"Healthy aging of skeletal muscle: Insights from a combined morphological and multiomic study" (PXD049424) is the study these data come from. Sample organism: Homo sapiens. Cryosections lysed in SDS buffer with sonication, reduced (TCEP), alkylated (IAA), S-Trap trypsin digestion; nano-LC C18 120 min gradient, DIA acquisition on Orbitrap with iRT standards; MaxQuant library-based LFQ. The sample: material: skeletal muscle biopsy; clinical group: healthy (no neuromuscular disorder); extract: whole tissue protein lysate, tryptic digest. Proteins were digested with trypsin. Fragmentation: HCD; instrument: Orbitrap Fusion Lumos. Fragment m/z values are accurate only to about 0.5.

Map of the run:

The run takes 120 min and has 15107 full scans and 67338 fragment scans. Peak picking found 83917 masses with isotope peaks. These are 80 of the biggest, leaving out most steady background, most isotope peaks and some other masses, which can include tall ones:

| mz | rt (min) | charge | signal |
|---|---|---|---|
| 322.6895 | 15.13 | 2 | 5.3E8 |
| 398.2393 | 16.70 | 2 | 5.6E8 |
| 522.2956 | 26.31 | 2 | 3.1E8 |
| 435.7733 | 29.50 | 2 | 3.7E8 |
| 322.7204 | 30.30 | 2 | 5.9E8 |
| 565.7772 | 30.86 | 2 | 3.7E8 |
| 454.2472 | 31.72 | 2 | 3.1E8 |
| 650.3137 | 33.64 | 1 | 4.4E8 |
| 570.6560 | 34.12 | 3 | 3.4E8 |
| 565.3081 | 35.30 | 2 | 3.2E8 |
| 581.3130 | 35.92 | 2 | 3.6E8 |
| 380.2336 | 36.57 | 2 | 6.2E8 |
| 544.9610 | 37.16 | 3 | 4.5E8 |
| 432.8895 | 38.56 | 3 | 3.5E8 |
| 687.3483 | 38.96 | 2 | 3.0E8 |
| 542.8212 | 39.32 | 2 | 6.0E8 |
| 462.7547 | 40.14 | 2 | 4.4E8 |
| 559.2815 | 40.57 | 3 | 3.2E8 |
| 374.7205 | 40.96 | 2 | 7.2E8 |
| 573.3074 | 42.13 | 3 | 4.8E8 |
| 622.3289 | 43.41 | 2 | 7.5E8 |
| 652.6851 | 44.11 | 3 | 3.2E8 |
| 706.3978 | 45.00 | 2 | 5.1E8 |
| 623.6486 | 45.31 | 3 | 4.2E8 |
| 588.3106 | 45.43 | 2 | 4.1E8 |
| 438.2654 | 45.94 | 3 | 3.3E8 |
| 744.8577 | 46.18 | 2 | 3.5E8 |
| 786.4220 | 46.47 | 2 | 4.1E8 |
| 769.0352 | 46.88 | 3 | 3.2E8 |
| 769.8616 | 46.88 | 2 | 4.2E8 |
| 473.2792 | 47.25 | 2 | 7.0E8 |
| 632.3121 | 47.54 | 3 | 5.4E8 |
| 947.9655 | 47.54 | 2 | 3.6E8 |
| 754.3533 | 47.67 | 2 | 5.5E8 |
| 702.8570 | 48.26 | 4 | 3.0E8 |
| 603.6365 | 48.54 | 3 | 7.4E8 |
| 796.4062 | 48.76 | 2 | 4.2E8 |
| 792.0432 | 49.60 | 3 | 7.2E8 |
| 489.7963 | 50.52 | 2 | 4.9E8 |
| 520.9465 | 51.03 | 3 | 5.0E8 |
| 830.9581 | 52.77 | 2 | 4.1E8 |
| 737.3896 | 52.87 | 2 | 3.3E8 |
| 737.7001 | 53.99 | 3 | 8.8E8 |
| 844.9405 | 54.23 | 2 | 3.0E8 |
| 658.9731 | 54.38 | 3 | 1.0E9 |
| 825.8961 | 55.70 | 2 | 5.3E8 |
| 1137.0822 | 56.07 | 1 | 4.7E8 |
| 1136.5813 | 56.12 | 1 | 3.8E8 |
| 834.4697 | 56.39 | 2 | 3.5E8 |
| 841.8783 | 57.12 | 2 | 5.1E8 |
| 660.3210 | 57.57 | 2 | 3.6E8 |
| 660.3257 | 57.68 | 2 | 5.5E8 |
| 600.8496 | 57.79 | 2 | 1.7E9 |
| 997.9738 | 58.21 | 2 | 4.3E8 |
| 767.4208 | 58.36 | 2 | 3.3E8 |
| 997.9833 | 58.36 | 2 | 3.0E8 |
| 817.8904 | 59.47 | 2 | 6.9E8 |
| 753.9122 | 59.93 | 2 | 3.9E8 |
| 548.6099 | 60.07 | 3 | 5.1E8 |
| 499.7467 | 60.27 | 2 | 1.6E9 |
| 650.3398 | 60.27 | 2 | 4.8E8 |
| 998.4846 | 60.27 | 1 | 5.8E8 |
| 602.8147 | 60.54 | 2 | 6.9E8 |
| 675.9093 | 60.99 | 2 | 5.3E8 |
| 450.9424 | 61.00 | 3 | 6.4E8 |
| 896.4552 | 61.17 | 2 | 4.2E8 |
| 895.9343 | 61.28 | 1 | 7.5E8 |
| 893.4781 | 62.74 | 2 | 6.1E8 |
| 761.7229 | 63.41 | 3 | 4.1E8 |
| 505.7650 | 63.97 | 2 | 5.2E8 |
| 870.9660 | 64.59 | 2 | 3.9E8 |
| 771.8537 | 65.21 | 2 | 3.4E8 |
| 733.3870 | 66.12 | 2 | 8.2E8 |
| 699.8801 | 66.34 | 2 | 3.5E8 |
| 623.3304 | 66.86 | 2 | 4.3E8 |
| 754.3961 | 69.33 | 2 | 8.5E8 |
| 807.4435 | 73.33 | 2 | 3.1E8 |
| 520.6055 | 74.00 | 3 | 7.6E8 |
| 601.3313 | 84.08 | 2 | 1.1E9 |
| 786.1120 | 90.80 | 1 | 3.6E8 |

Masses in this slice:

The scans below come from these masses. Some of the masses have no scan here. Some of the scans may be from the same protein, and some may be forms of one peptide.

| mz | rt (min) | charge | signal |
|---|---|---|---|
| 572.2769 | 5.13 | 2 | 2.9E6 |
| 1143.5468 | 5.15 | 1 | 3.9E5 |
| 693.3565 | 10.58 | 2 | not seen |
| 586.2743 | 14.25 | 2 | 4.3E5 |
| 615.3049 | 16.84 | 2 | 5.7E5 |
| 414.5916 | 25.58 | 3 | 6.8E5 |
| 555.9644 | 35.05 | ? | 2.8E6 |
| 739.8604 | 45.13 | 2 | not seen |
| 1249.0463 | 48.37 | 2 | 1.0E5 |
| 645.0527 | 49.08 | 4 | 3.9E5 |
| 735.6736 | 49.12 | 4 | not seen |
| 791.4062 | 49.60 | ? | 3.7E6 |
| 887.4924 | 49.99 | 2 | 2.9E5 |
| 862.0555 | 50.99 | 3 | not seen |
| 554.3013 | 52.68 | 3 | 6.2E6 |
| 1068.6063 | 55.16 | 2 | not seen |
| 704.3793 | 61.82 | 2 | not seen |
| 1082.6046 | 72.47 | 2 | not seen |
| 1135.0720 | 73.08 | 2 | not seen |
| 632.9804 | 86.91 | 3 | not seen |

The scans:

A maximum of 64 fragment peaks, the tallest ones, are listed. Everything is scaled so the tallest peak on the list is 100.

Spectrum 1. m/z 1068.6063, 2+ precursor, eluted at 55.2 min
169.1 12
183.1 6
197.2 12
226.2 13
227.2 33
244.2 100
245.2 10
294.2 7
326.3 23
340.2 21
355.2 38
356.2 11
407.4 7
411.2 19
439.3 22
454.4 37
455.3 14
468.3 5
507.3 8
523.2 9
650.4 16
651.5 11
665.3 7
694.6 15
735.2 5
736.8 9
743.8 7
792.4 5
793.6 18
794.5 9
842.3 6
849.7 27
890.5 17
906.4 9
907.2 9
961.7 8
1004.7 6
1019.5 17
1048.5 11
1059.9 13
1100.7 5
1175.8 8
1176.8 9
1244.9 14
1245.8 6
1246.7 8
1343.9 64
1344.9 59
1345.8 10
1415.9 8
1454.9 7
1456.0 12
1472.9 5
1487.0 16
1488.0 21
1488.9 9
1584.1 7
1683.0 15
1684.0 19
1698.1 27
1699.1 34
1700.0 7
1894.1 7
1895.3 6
Assigned peaks: [(244.2, "y2 +PK"), (454.4, "y4 +PI"), (650.4, "y6 +PV"), (1175.8, "y11"), (1246.7, "y12 +A"), (1343.9, "y13 +P"), (736.8, "y14(2+) +K"), (1698.1, "y16 +PE"), (849.7, "y16(2+)"), (906.4, "y17(2+) +L"), (1019.5, "y19(2+) +PE"), (197.2, "b2 +VP"), (326.3, "b3 +E"), (439.3, "b4 +L"), (665.3, "b6 +PE"), (793.6, "b7 +K"), (890.5, "b8 +P"), (961.7, "b9 +A"), (1415.9, "b13"), (1487.0, "b14 +A"), (1683.0, "b16 +PV"), (842.3, "b16(2+)"), (226.2, "y2-18"), (227.2, "y2-17"), (1454.9, "y14-17"), (169.1, "a2"), (411.2, "a4"), (1059.9, "prec-18(2+)"), (455.3, "y4 iso1"), (794.5, "b7 iso1"), (1344.9, "y13 iso1"), (1684.0, "b16 iso1"), (1699.1, "y16 iso1")]
Match: VPELPEKPAPEEVAPVPIPK - confident, 99%

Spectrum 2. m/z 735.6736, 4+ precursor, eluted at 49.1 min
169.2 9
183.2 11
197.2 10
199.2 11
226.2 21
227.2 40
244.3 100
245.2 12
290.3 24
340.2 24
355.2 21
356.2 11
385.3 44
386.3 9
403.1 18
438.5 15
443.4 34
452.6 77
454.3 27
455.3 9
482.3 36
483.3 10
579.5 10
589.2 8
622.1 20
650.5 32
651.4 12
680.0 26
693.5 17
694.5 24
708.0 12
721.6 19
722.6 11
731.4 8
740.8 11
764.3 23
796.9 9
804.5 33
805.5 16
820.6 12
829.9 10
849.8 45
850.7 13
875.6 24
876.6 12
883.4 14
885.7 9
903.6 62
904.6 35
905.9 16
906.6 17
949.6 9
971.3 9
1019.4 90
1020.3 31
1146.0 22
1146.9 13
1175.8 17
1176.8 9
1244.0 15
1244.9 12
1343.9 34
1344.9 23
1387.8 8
Relative to scan 1, this peptide measures about 803.47 Da heavier. The peaks in common include that scan's y2, y4, y6, y11, y13, y16(2+) and y19(2+). Moved by the same mass, divided by the ion's charge: that scan's b16(2+) to 1244.0 (b23(2+) here).
Assigned peaks: [(244.3, "y2 +PK"), (454.3, "y4 +PI"), (650.5, "y6 +PV"), (721.6, "y7 +A"), (820.6, "y8 +V"), (949.6, "y9 +E"), (1175.8, "y11 +PE"), (1343.9, "y13 +PA"), (849.8, "y16(2+) +PEK"), (1019.4, "y19(2+) +PEL"), (680.0, "y19(3+)"), (385.3, "b3 +RVE"), (482.3, "b4 +P"), (579.5, "b5 +P"), (290.3, "b5(2+)"), (804.5, "b7 +PK"), (403.1, "b7(2+)"), (903.6, "b8 +V"), (452.6, "b8(2+)"), (622.1, "b11(2+) +PEL"), (883.4, "b16(2+)"), (1146.0, "b21(2+)"), (764.3, "b21(3+)"), (1244.0, "b23(2+) +PV"), (226.2, "y2-18"), (227.2, "y2-17"), (885.7, "b8-18"), (875.6, "a8"), (731.4, "prec-18(4+)"), (386.3, "b3 iso1"), (455.3, "y4 iso1"), (483.3, "b4 iso1"), (651.4, "y6 iso1"), (722.6, "y7 iso1"), (805.5, "b7 iso1"), (904.6, "b8 iso1"), (1176.8, "y11 iso1"), (1344.9, "y13 iso1")]
Match: RVEPPPKVPELPEKPAPEEVAPVPIPK - confident, 99%

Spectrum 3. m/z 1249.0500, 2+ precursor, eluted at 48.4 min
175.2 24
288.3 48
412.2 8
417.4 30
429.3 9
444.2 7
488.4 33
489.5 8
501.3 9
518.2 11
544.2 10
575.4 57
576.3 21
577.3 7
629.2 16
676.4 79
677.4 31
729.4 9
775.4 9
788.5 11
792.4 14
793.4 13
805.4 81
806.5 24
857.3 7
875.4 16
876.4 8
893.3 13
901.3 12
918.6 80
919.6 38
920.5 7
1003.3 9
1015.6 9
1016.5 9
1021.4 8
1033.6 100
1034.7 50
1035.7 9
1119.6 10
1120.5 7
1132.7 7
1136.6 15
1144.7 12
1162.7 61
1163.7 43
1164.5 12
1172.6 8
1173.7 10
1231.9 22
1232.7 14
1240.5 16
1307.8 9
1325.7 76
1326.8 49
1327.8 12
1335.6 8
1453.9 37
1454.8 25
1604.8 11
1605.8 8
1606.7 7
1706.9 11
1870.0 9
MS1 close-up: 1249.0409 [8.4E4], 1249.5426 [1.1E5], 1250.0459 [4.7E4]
Assigned peaks: [(175.2, "y1 +R"), (288.3, "y2 +L"), (417.4, "y3 +E"), (488.4, "y4 +A"), (575.4, "y5 +S"), (676.4, "y6 +T"), (805.4, "y7 +E"), (918.6, "y8 +L"), (1033.6, "y9 +D"), (1162.7, "y10 +E"), (1325.7, "y11 +Y"), (1453.9, "y12 +K"), (1604.8, "y13 +C[Trioxidation]"), (444.2, "b4"), (501.3, "b5 +G"), (629.2, "b6 +Q"), (792.4, "b7 +Y"), (893.3, "b8 +T"), (1172.6, "b10 +C[Trioxidation]K"), (1335.6, "b11 +Y"), (788.5, "y7-17"), (1015.6, "y9-18"), (1016.5, "y9-17"), (1144.7, "y10-18"), (775.4, "b7-17"), (875.4, "b8-18"), (489.5, "y4 iso1"), (576.3, "y5 iso1"), (677.4, "y6 iso1"), (806.5, "y7 iso1"), (919.6, "y8 iso1"), (1034.7, "y9 iso1"), (1163.7, "y10 iso1"), (1326.8, "y11 iso1"), (1454.8, "y12 iso1"), (1605.8, "y13 iso1")]
Match: AEDQGQYTC[Trioxidation]KYEDLETSAELR - probable, 85%

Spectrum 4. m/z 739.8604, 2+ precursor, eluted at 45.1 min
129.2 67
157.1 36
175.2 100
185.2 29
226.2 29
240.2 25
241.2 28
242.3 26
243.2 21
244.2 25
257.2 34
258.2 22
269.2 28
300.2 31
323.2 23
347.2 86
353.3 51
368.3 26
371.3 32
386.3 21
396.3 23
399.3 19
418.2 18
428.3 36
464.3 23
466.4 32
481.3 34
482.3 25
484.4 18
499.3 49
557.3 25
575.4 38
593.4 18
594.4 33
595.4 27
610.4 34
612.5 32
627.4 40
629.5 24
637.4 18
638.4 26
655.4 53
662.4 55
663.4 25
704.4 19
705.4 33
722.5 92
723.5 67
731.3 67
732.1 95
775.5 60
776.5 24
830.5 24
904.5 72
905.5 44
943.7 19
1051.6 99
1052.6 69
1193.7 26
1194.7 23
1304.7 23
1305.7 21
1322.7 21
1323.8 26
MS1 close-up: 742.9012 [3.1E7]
Assigned peaks: [(175.2, "y1 +R"), (347.2, "y3 +GD"), (662.4, "y6 +SID"), (775.5, "y7 +I"), (904.5, "y8 +E"), (1051.6, "y9 +F"), (185.2, "b2 +PS"), (300.2, "b3 +D"), (428.3, "b4 +K"), (704.4, "b6 +FE"), (1304.7, "b12"), (157.1, "a2 or y1-18"), (557.3, "b5-18 or y5-18"), (575.4, "y5 or b5"), (663.4, "y6 iso1"), (776.5, "y7 iso1"), (905.5, "y8 iso1"), (1052.6, "y9 iso1"), (1305.7, "b12 iso1")]
Match: PSDKFEISIDGDR - confident, 99%

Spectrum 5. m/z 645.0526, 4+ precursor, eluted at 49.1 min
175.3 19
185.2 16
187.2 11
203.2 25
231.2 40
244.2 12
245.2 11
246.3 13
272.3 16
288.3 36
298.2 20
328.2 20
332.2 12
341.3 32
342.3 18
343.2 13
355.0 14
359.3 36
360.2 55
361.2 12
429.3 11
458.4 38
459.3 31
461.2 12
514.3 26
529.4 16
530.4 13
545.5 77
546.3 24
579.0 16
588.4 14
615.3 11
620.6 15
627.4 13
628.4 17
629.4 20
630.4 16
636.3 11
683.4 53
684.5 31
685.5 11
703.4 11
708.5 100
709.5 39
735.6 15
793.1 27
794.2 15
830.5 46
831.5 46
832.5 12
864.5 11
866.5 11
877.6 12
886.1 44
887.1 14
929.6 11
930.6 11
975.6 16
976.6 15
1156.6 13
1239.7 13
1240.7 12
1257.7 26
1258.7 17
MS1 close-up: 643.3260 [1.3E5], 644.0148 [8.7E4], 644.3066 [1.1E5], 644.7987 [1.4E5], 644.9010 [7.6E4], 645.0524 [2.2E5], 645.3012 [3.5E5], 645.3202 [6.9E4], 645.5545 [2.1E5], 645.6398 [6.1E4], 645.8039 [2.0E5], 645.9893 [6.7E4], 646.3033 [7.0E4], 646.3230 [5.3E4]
Assigned peaks: [(175.3, "y1 +R"), (246.3, "y2 +A"), (359.3, "y3 +I"), (458.4, "y4 +V"), (545.5, "y5 +S"), (708.5, "y6 +Y"), (355.0, "y6(2+)"), (864.5, "y8 +GV"), (298.2, "b2 +C[Carbamidomethyl]H"), (461.2, "b3 +Y"), (231.2, "b3(2+)"), (529.4, "b8(2+)"), (1156.6, "b9 +V"), (579.0, "b9(2+)"), (1257.7, "b10 +T"), (735.6, "b12(2+) +PD"), (793.1, "b13(2+) +D"), (886.1, "b15(2+) +EG"), (341.3, "y3-18"), (975.6, "y9-18"), (1239.7, "b10-18"), (629.4, "b10(2+) or y17(3+)"), (546.3, "y5 iso1"), (709.5, "y6 iso1"), (1258.7, "b10 iso1")]
Match: C[Carbamidomethyl]HYMTIHNVTPDDEGVYSVIAR - confident, 99%

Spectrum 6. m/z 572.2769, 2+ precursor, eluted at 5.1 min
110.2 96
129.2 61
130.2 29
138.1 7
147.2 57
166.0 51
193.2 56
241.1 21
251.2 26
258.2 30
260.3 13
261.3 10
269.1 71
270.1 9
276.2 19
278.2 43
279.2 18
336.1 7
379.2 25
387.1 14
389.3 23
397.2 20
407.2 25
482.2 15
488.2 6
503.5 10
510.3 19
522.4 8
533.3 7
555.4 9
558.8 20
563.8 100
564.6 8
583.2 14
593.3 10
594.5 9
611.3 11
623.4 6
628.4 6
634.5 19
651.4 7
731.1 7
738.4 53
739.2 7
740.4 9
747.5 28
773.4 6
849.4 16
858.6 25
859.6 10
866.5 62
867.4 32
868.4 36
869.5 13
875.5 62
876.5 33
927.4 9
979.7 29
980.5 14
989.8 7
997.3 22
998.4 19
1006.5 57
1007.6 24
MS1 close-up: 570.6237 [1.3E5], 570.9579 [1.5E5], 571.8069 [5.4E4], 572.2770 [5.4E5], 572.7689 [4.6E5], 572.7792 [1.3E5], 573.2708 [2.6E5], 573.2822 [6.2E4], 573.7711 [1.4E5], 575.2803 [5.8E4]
Assigned peaks: [(147.2, "y1 +K"), (276.2, "y2 +E"), (533.3, "y4 +QE"), (634.5, "y5 +T"), (747.5, "y6 +I"), (875.5, "y7 +Q"), (1006.5, "y8 +M"), (269.1, "b2 +HM"), (397.2, "b3 +Q"), (510.3, "b4 +I"), (611.3, "b5 +T"), (868.4, "b7 +QE"), (129.2, "y1-18"), (251.2, "b2-18"), (379.2, "b3-18"), (593.3, "b5-18"), (241.1, "a2"), (258.2, "y2-18 or y4-18(2+)"), (869.5, "b7 iso1"), (876.5, "y7 iso1"), (1007.6, "y8 iso1")]
Match: HMQITQEEK - confident, 99%

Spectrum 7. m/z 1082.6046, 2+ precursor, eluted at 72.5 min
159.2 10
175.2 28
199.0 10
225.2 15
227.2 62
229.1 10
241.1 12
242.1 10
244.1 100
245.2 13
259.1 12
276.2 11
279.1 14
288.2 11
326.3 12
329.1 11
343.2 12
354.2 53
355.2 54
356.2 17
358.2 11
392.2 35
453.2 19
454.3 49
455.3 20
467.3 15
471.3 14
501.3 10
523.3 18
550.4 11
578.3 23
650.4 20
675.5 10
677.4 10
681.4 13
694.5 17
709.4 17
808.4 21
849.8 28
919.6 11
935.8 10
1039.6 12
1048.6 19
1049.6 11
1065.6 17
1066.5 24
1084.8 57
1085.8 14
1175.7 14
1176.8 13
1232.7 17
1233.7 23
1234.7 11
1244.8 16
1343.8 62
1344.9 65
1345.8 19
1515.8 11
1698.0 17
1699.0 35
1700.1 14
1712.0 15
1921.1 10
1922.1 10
Assigned peaks: [(244.1, "y2 +PK"), (454.3, "y4 +PI"), (650.4, "y6 +PV"), (1175.7, "y11"), (1343.8, "y13 +PA"), (1698.0, "y16 +PEK"), (849.8, "y16(2+)"), (225.2, "b2 +[Formyl]-VP"), (354.2, "b3 +E"), (467.3, "b4 +L"), (1344.9, "b12"), (1921.1, "b18"), (227.2, "y2-17"), (326.3, "a3"), (455.3, "y4 iso1"), (1176.8, "y11 iso1"), (1345.8, "b12 iso1")]
Match: [Formyl]-VPELPEKPAPEEVAPVPIPK - unlikely, 35%

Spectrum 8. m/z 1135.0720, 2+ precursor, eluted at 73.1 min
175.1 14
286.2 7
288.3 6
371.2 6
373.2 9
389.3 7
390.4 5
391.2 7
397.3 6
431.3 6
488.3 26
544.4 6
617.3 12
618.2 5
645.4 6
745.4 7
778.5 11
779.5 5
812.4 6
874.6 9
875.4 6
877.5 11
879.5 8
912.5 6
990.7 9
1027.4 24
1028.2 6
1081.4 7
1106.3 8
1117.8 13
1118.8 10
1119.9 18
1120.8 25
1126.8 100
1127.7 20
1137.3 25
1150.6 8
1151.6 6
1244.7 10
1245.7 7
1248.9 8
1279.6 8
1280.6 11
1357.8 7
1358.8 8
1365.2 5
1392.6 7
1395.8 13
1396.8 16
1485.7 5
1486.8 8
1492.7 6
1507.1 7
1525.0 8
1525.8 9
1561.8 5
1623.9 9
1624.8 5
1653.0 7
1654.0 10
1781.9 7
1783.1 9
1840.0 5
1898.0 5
Assigned peaks: [(175.1, "y1 +R"), (431.3, "y3 +QQ"), (544.4, "y4 +I"), (778.5, "y6 +SF"), (877.5, "y7 +V"), (990.7, "y8 +L"), (1248.9, "y10 +EE"), (1395.8, "y11 +F"), (1525.0, "y12 +E"), (1653.0, "y13 +K"), (1781.9, "y14 +E"), (1027.4, "y16(2+) +RD"), (373.2, "b3 +SER"), (488.3, "b4 +D"), (617.3, "b5 +E"), (745.4, "b6 +K"), (874.6, "b7 +E"), (1150.6, "b9 +FE"), (1279.6, "b10 +E"), (1392.6, "b11 +L"), (286.2, "y2-17"), (1561.8, "b13-17"), (618.2, "b5 iso1"), (779.5, "y6 iso1"), (875.4, "b7 iso1"), (1151.6, "b9 iso1"), (1525.8, "y12 iso1"), (1783.1, "y14 iso1")]
Match: SERDEKEFEELVSFIQQR - probable, 90%

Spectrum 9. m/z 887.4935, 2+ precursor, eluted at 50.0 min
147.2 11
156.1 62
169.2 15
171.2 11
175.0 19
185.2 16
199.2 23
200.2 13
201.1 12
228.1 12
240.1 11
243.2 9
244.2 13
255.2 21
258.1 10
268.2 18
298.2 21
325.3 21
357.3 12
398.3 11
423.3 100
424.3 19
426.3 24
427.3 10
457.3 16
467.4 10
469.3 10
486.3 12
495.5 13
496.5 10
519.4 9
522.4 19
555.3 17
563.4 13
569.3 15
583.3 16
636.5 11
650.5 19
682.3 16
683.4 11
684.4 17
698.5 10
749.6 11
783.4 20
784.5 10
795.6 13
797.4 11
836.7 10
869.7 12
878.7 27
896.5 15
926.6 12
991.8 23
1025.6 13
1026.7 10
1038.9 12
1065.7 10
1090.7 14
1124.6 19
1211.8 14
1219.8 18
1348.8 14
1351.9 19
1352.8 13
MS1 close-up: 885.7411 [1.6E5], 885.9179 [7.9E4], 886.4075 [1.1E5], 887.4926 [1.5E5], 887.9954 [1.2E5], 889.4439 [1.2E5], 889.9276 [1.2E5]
Assigned peaks: [(156.1, "y1 +H"), (255.2, "y2 +V"), (423.3, "y4 +PA"), (522.4, "y5 +V"), (650.5, "y6 +K"), (749.6, "y7 +V"), (991.8, "y9 +IE"), (1090.7, "y10 +V"), (1219.8, "y11 +E"), (1348.8, "y12 +E"), (199.2, "b2 +TP"), (298.2, "b3 +V"), (426.3, "b4 +Q"), (555.3, "b5 +E"), (684.4, "b6 +E"), (783.4, "b7 +V"), (896.5, "b8 +I"), (1025.6, "b9 +E"), (1124.6, "b10 +V"), (1351.9, "b12 +KV"), (171.2, "a2"), (398.3, "a4"), (878.7, "prec-18(2+)"), (424.3, "y4 iso1"), (784.5, "b7 iso1"), (1026.7, "b9 iso1"), (1352.8, "b12 iso1")]
Match: TPVQEEVIEVKVPAVH - confident, 99%

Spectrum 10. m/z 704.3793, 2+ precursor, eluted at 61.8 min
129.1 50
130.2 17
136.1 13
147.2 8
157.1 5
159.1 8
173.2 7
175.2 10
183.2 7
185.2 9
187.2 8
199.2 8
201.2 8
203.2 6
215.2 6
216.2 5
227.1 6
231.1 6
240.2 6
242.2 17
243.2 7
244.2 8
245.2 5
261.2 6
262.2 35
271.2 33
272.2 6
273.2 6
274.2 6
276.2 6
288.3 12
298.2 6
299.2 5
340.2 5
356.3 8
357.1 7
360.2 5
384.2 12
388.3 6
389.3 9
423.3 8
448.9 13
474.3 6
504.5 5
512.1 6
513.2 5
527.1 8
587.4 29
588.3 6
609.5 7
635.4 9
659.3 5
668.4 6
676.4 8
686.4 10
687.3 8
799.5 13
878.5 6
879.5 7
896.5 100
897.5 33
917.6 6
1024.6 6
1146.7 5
Assigned peaks: -
Match: no confident match

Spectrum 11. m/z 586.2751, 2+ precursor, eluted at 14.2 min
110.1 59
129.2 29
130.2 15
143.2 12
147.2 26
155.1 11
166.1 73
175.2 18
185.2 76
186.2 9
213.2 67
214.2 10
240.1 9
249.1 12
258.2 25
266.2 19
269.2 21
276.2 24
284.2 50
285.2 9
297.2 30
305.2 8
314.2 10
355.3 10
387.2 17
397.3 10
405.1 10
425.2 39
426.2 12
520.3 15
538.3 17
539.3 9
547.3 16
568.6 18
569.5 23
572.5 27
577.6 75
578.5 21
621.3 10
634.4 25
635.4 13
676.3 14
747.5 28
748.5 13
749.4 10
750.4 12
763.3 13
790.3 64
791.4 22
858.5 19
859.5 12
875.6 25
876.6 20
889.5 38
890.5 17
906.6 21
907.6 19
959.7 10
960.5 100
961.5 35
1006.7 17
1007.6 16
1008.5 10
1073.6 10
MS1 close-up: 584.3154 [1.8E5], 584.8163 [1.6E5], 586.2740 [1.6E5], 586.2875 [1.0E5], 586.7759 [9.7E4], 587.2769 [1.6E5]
Relative to scan 6, the neutral mass is about 28.00 Da heavier. Shared peaks include that scan's y1, y2, y5, y6, y7 and y8. Shifted by that mass: that scan's b2 to 297.2, b3 to 425.2, b4 to 538.3.
Assigned peaks: [(147.2, "y1 +K"), (276.2, "y2 +E"), (405.1, "y3 +E"), (634.4, "y5 +TQ"), (747.5, "y6 +I"), (875.6, "y7 +Q"), (1006.7, "y8 +M"), (166.1, "b1 +[Formyl]-H"), (297.2, "b2 +M"), (425.2, "b3 +Q"), (538.3, "b4 +I"), (129.2, "y1-18"), (387.2, "y3-18"), (858.5, "y7-17"), (520.3, "b4-18"), (621.3, "b5-18"), (750.4, "b6-17"), (269.2, "a2"), (397.3, "a3"), (258.2, "y2-18 or y4-18(2+)"), (577.6, "prec-18(2+)"), (110.1, "imm(H)"), (426.2, "b3 iso1"), (635.4, "y5 iso1"), (748.5, "y6 iso1"), (859.5, "y7-17 iso1")]
Match: [Formyl]-HMQITQEEK - probable, 90%

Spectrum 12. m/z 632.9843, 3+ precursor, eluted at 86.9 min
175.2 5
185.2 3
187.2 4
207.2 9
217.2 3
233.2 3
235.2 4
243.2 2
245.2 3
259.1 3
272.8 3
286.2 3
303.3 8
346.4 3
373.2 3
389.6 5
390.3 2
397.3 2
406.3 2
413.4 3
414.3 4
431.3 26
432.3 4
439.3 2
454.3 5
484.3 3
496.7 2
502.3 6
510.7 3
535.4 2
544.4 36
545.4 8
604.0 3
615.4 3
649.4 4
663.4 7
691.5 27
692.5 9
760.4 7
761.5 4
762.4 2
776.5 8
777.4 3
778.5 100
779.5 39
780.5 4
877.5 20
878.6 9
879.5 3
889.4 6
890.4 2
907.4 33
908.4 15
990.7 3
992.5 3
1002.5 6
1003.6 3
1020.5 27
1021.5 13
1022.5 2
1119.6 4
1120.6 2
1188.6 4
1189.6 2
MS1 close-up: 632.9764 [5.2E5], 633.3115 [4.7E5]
Relative to scan 8, this peptide measures about 372.20 Da lighter. The peaks in common include that scan's y1, y3, y4, y6, y7 and y8. Moved by the same mass: that scan's b5 to 245.2 (b2 here), b6 to 373.2 (b3 here), b7 to 502.3 (b4 here), b10 to 907.4 (b7 here), b11 to 1020.5 (b8 here).
Assigned peaks: [(175.2, "y1 +R"), (303.3, "y2 +Q"), (431.3, "y3 +Q"), (544.4, "y4 +I"), (691.5, "y5 +F"), (778.5, "y6 +S"), (877.5, "y7 +V"), (439.3, "y7(2+)"), (990.7, "y8 +L"), (245.2, "b2 +DE"), (373.2, "b3 +K"), (187.2, "b3(2+)"), (502.3, "b4 +E"), (649.4, "b5 +F"), (907.4, "b7 +EE"), (454.3, "b7(2+)"), (1020.5, "b8 +L"), (604.0, "b10(2+) +VS"), (286.2, "y2-17"), (484.3, "b4-18"), (889.4, "b7-18"), (1002.5, "b8-18"), (1188.6, "b10-18"), (217.2, "a2"), (432.3, "y3 iso1"), (545.4, "y4 iso1"), (692.5, "y5 iso1"), (779.5, "y6 iso1"), (878.6, "y7 iso1"), (908.4, "b7 iso1"), (1003.6, "b8-18 iso1"), (1021.5, "b8 iso1")]
Match: DEKEFEELVSFIQQR - confident, 99%

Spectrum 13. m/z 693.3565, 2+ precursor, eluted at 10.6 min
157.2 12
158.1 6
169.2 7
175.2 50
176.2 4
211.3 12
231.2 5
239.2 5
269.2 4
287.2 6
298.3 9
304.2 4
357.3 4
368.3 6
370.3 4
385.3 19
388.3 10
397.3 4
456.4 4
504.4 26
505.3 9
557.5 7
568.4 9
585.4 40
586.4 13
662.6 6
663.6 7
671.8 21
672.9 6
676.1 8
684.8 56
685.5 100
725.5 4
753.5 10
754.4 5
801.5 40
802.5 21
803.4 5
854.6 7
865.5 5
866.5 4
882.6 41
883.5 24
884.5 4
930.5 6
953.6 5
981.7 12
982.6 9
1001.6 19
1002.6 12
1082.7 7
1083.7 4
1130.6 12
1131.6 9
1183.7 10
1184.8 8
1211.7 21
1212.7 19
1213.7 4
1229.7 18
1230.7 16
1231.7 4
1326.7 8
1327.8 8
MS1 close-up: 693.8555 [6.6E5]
Assigned peaks: [(175.2, "y1 +R"), (304.2, "y2 +E"), (504.4, "y4 +VT"), (801.5, "y7 +PAE"), (930.5, "y8 +E"), (1001.6, "y9 +A"), (1130.6, "y10 +E"), (1229.7, "y11 +V"), (385.3, "b3 +RVE"), (456.4, "b4 +A"), (585.4, "b5 +E"), (753.5, "b7 +PA"), (882.6, "b8 +E"), (981.7, "b9 +V"), (1082.7, "b10 +T"), (1211.7, "b11 +E"), (157.2, "y1-18"), (287.2, "y2-17"), (388.3, "y3-17"), (239.2, "b2-17"), (368.3, "b3-17"), (568.4, "b5-17"), (865.5, "b8-17"), (357.3, "a3"), (557.5, "a5"), (725.5, "a7"), (854.6, "a8"), (953.6, "a9"), (1183.7, "a11"), (684.8, "prec-18(2+)"), (505.3, "y4 iso1"), (586.4, "b5 iso1"), (754.4, "b7 iso1"), (802.5, "y7 iso1"), (883.5, "b8 iso1"), (982.6, "b9 iso1"), (1002.6, "y9 iso1"), (1083.7, "b10 iso1"), (1131.6, "y10 iso1"), (1230.7, "y11 iso1")]
Match: RVEAEPAEVTER - confident, 99%

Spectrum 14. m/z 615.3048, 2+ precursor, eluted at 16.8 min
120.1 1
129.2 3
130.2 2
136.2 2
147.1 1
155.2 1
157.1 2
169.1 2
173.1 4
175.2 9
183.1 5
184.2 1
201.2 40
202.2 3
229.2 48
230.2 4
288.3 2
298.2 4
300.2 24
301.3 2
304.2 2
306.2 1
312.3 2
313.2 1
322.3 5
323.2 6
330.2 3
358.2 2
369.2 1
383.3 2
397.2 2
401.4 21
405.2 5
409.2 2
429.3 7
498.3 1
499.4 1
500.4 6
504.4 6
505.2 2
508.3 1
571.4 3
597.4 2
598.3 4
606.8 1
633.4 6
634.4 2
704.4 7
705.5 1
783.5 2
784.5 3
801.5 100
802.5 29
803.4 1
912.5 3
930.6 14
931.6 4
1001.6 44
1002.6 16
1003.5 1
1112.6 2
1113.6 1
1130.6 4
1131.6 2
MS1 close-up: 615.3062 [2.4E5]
Against scan 13, the neutral mass is about 156.10 Da lighter. Recurring here: scan 13's y1, y4, y7, y8, y9 and y10. Shifted by that mass: scan 13's b3 to 229.2 (b2 here), b4 to 300.2 (b3 here), b5 to 429.3 (b4 here), b7 to 597.4 (b6 here).
Assigned peaks: [(175.2, "y1 +R"), (405.2, "y3 +TE"), (504.4, "y4 +V"), (633.4, "y5 +E"), (704.4, "y6 +A"), (801.5, "y7 +P"), (930.6, "y8 +E"), (1001.6, "y9 +A"), (1130.6, "y10 +E"), (229.2, "b2 +VE"), (300.2, "b3 +A"), (429.3, "b4 +E"), (597.4, "b6 +PA"), (784.5, "y7-17"), (912.5, "y8-18"), (201.2, "a2"), (401.4, "y7(2+) or a4"), (505.2, "y4 iso1"), (634.4, "y5 iso1"), (705.5, "y6 iso1"), (802.5, "y7 iso1"), (931.6, "y8 iso1"), (1002.6, "y9 iso1"), (1131.6, "y10 iso1")]
Match: VEAEPAEVTER - confident, 99%

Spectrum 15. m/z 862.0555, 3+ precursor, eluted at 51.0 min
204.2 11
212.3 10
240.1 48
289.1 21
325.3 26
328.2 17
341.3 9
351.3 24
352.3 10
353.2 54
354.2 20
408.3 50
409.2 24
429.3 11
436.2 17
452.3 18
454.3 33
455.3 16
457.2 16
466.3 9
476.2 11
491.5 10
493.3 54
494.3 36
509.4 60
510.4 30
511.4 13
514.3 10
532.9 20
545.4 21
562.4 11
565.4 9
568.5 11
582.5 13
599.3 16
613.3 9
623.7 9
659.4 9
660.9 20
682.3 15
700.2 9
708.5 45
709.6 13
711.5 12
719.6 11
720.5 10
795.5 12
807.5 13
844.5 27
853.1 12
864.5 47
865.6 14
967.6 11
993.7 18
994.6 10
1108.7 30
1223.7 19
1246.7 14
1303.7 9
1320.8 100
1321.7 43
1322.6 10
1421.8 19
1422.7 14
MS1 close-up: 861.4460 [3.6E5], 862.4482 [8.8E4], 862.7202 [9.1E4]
Relative to scan 5, the neutral mass is about 6.96 Da heavier. The peaks in common include that scan's y5, y6 and y8. Shifted by that mass, divided by the ion's charge: scan 5's b8(2+) to 532.9, b9(2+) to 582.5.
Assigned peaks: [(545.4, "y5"), (708.5, "y6 +Y"), (807.5, "y7 +V"), (864.5, "y8 +G"), (993.7, "y9 +E"), (1108.7, "y10 +D"), (1223.7, "y11 +D"), (1320.8, "y12 +P"), (660.9, "y12(2+)"), (1421.8, "y13 +T"), (711.5, "y13(2+)"), (289.1, "b2 +C[Trioxidation]H"), (452.3, "b3 +Y"), (599.3, "b4 +M[Oxidation]"), (700.2, "b5 +T"), (532.9, "b8(2+) +IHN"), (582.5, "b9(2+) +V"), (493.3, "b12(3+) +TPD"), (341.3, "y3-18"), (1303.7, "y12-17"), (682.3, "b5-18"), (795.5, "b6-18"), (1246.7, "b10-18"), (709.6, "y6 iso1"), (865.6, "y8 iso1"), (994.6, "y9 iso1"), (1321.7, "y12 iso1"), (1422.7, "y13 iso1")]
Match: C[Trioxidation]HYM[Oxidation]TIHNVTPDDEGVYSVIAR - probable, 85%

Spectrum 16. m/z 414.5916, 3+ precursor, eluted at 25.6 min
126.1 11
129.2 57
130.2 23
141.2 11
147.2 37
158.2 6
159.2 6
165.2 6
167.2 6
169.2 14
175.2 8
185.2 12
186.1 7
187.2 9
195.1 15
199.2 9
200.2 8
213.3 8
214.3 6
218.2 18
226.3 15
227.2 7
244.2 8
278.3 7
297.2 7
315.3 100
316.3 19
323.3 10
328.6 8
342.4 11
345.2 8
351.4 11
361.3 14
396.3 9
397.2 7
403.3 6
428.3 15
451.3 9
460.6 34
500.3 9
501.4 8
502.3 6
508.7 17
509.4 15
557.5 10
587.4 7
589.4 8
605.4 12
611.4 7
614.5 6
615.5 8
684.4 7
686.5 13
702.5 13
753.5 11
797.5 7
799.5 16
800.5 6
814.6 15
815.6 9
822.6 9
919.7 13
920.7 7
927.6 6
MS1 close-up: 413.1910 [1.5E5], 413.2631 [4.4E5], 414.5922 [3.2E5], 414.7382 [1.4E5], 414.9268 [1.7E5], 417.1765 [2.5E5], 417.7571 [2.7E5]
Assigned peaks: [(147.2, "y1 +K"), (218.2, "y2 +A"), (315.3, "y3 +P"), (158.2, "y3(2+)"), (428.3, "y4 +I"), (822.6, "y8"), (919.7, "y9 +P"), (460.6, "y9(2+)"), (508.7, "y10(2+) +P"), (557.5, "y11(2+) +P"), (226.3, "b2 +KP"), (323.3, "b3 +P"), (351.4, "b7(2+)"), (814.6, "b8 +L"), (927.6, "b9 +I"), (129.2, "y1-18"), (297.2, "y3-18"), (684.4, "b7-17"), (342.4, "b7-18(2+)"), (797.5, "b8-17"), (815.6, "b8 iso1"), (920.7, "y9 iso1")]
Match: KPPPPT[Dehydrated]TLIPAK - possible, 50%; or KPPPPTT[Dehydrated]LIPAK - possible, 40%
Positional isomers that this scan does not fully resolve.

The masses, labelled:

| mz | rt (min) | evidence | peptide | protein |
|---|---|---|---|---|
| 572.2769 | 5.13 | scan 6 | HMQITQEEK | TTN |
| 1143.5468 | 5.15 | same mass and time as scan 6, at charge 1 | HMQITQEEK | TTN |
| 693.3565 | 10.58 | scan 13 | RVEAEPAEVTER | TTN |
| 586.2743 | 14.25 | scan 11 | [Formyl]-HMQITQEEK | TTN |
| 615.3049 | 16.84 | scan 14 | VEAEPAEVTER | TTN |
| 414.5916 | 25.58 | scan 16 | KPPPPT[Dehydrated]TLIPAK (site uncertain) | TTN |
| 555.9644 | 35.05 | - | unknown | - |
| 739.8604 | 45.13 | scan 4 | PSDKFEISIDGDR | TTN |
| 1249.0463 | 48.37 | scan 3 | AEDQGQYTC[Trioxidation]KYEDLETSAELR | TTN |
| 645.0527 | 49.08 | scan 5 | C[Carbamidomethyl]HYMTIHNVTPDDEGVYSVIAR | TTN |
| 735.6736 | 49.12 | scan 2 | RVEPPPKVPELPEKPAPEEVAPVPIPK | TTN |
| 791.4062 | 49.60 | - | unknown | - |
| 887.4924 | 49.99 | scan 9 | TPVQEEVIEVKVPAVH | TTN |
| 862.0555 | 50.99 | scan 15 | C[Trioxidation]HYM[Oxidation]TIHNVTPDDEGVYSVIAR | TTN |
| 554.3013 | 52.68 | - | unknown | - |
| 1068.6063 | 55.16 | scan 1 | VPELPEKPAPEEVAPVPIPK | TTN |
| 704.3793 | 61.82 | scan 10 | unknown | - |
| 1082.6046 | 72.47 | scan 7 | [Formyl]-VPELPEKPAPEEVAPVPIPK (only a guess) | TTN, if the peptide is right |
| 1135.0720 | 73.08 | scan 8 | SERDEKEFEELVSFIQQR | TTN |
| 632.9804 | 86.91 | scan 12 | DEKEFEELVSFIQQR | TTN |

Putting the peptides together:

- Scans 1, 2, 3, 4, 5, 6, 8, 9, 11, 12, 13, 14, 15 and 16: 12 peptides of Titin (TTN, Q8WZ42). These scans cover residues 9559-9576, 9626-9638, 9735-9755, 9814-9835, 9939-9950, 10148-10163, 10208-10234, 10473-10484 and 10567-10575 of its 34350 residues. Scan 7 may belong here too.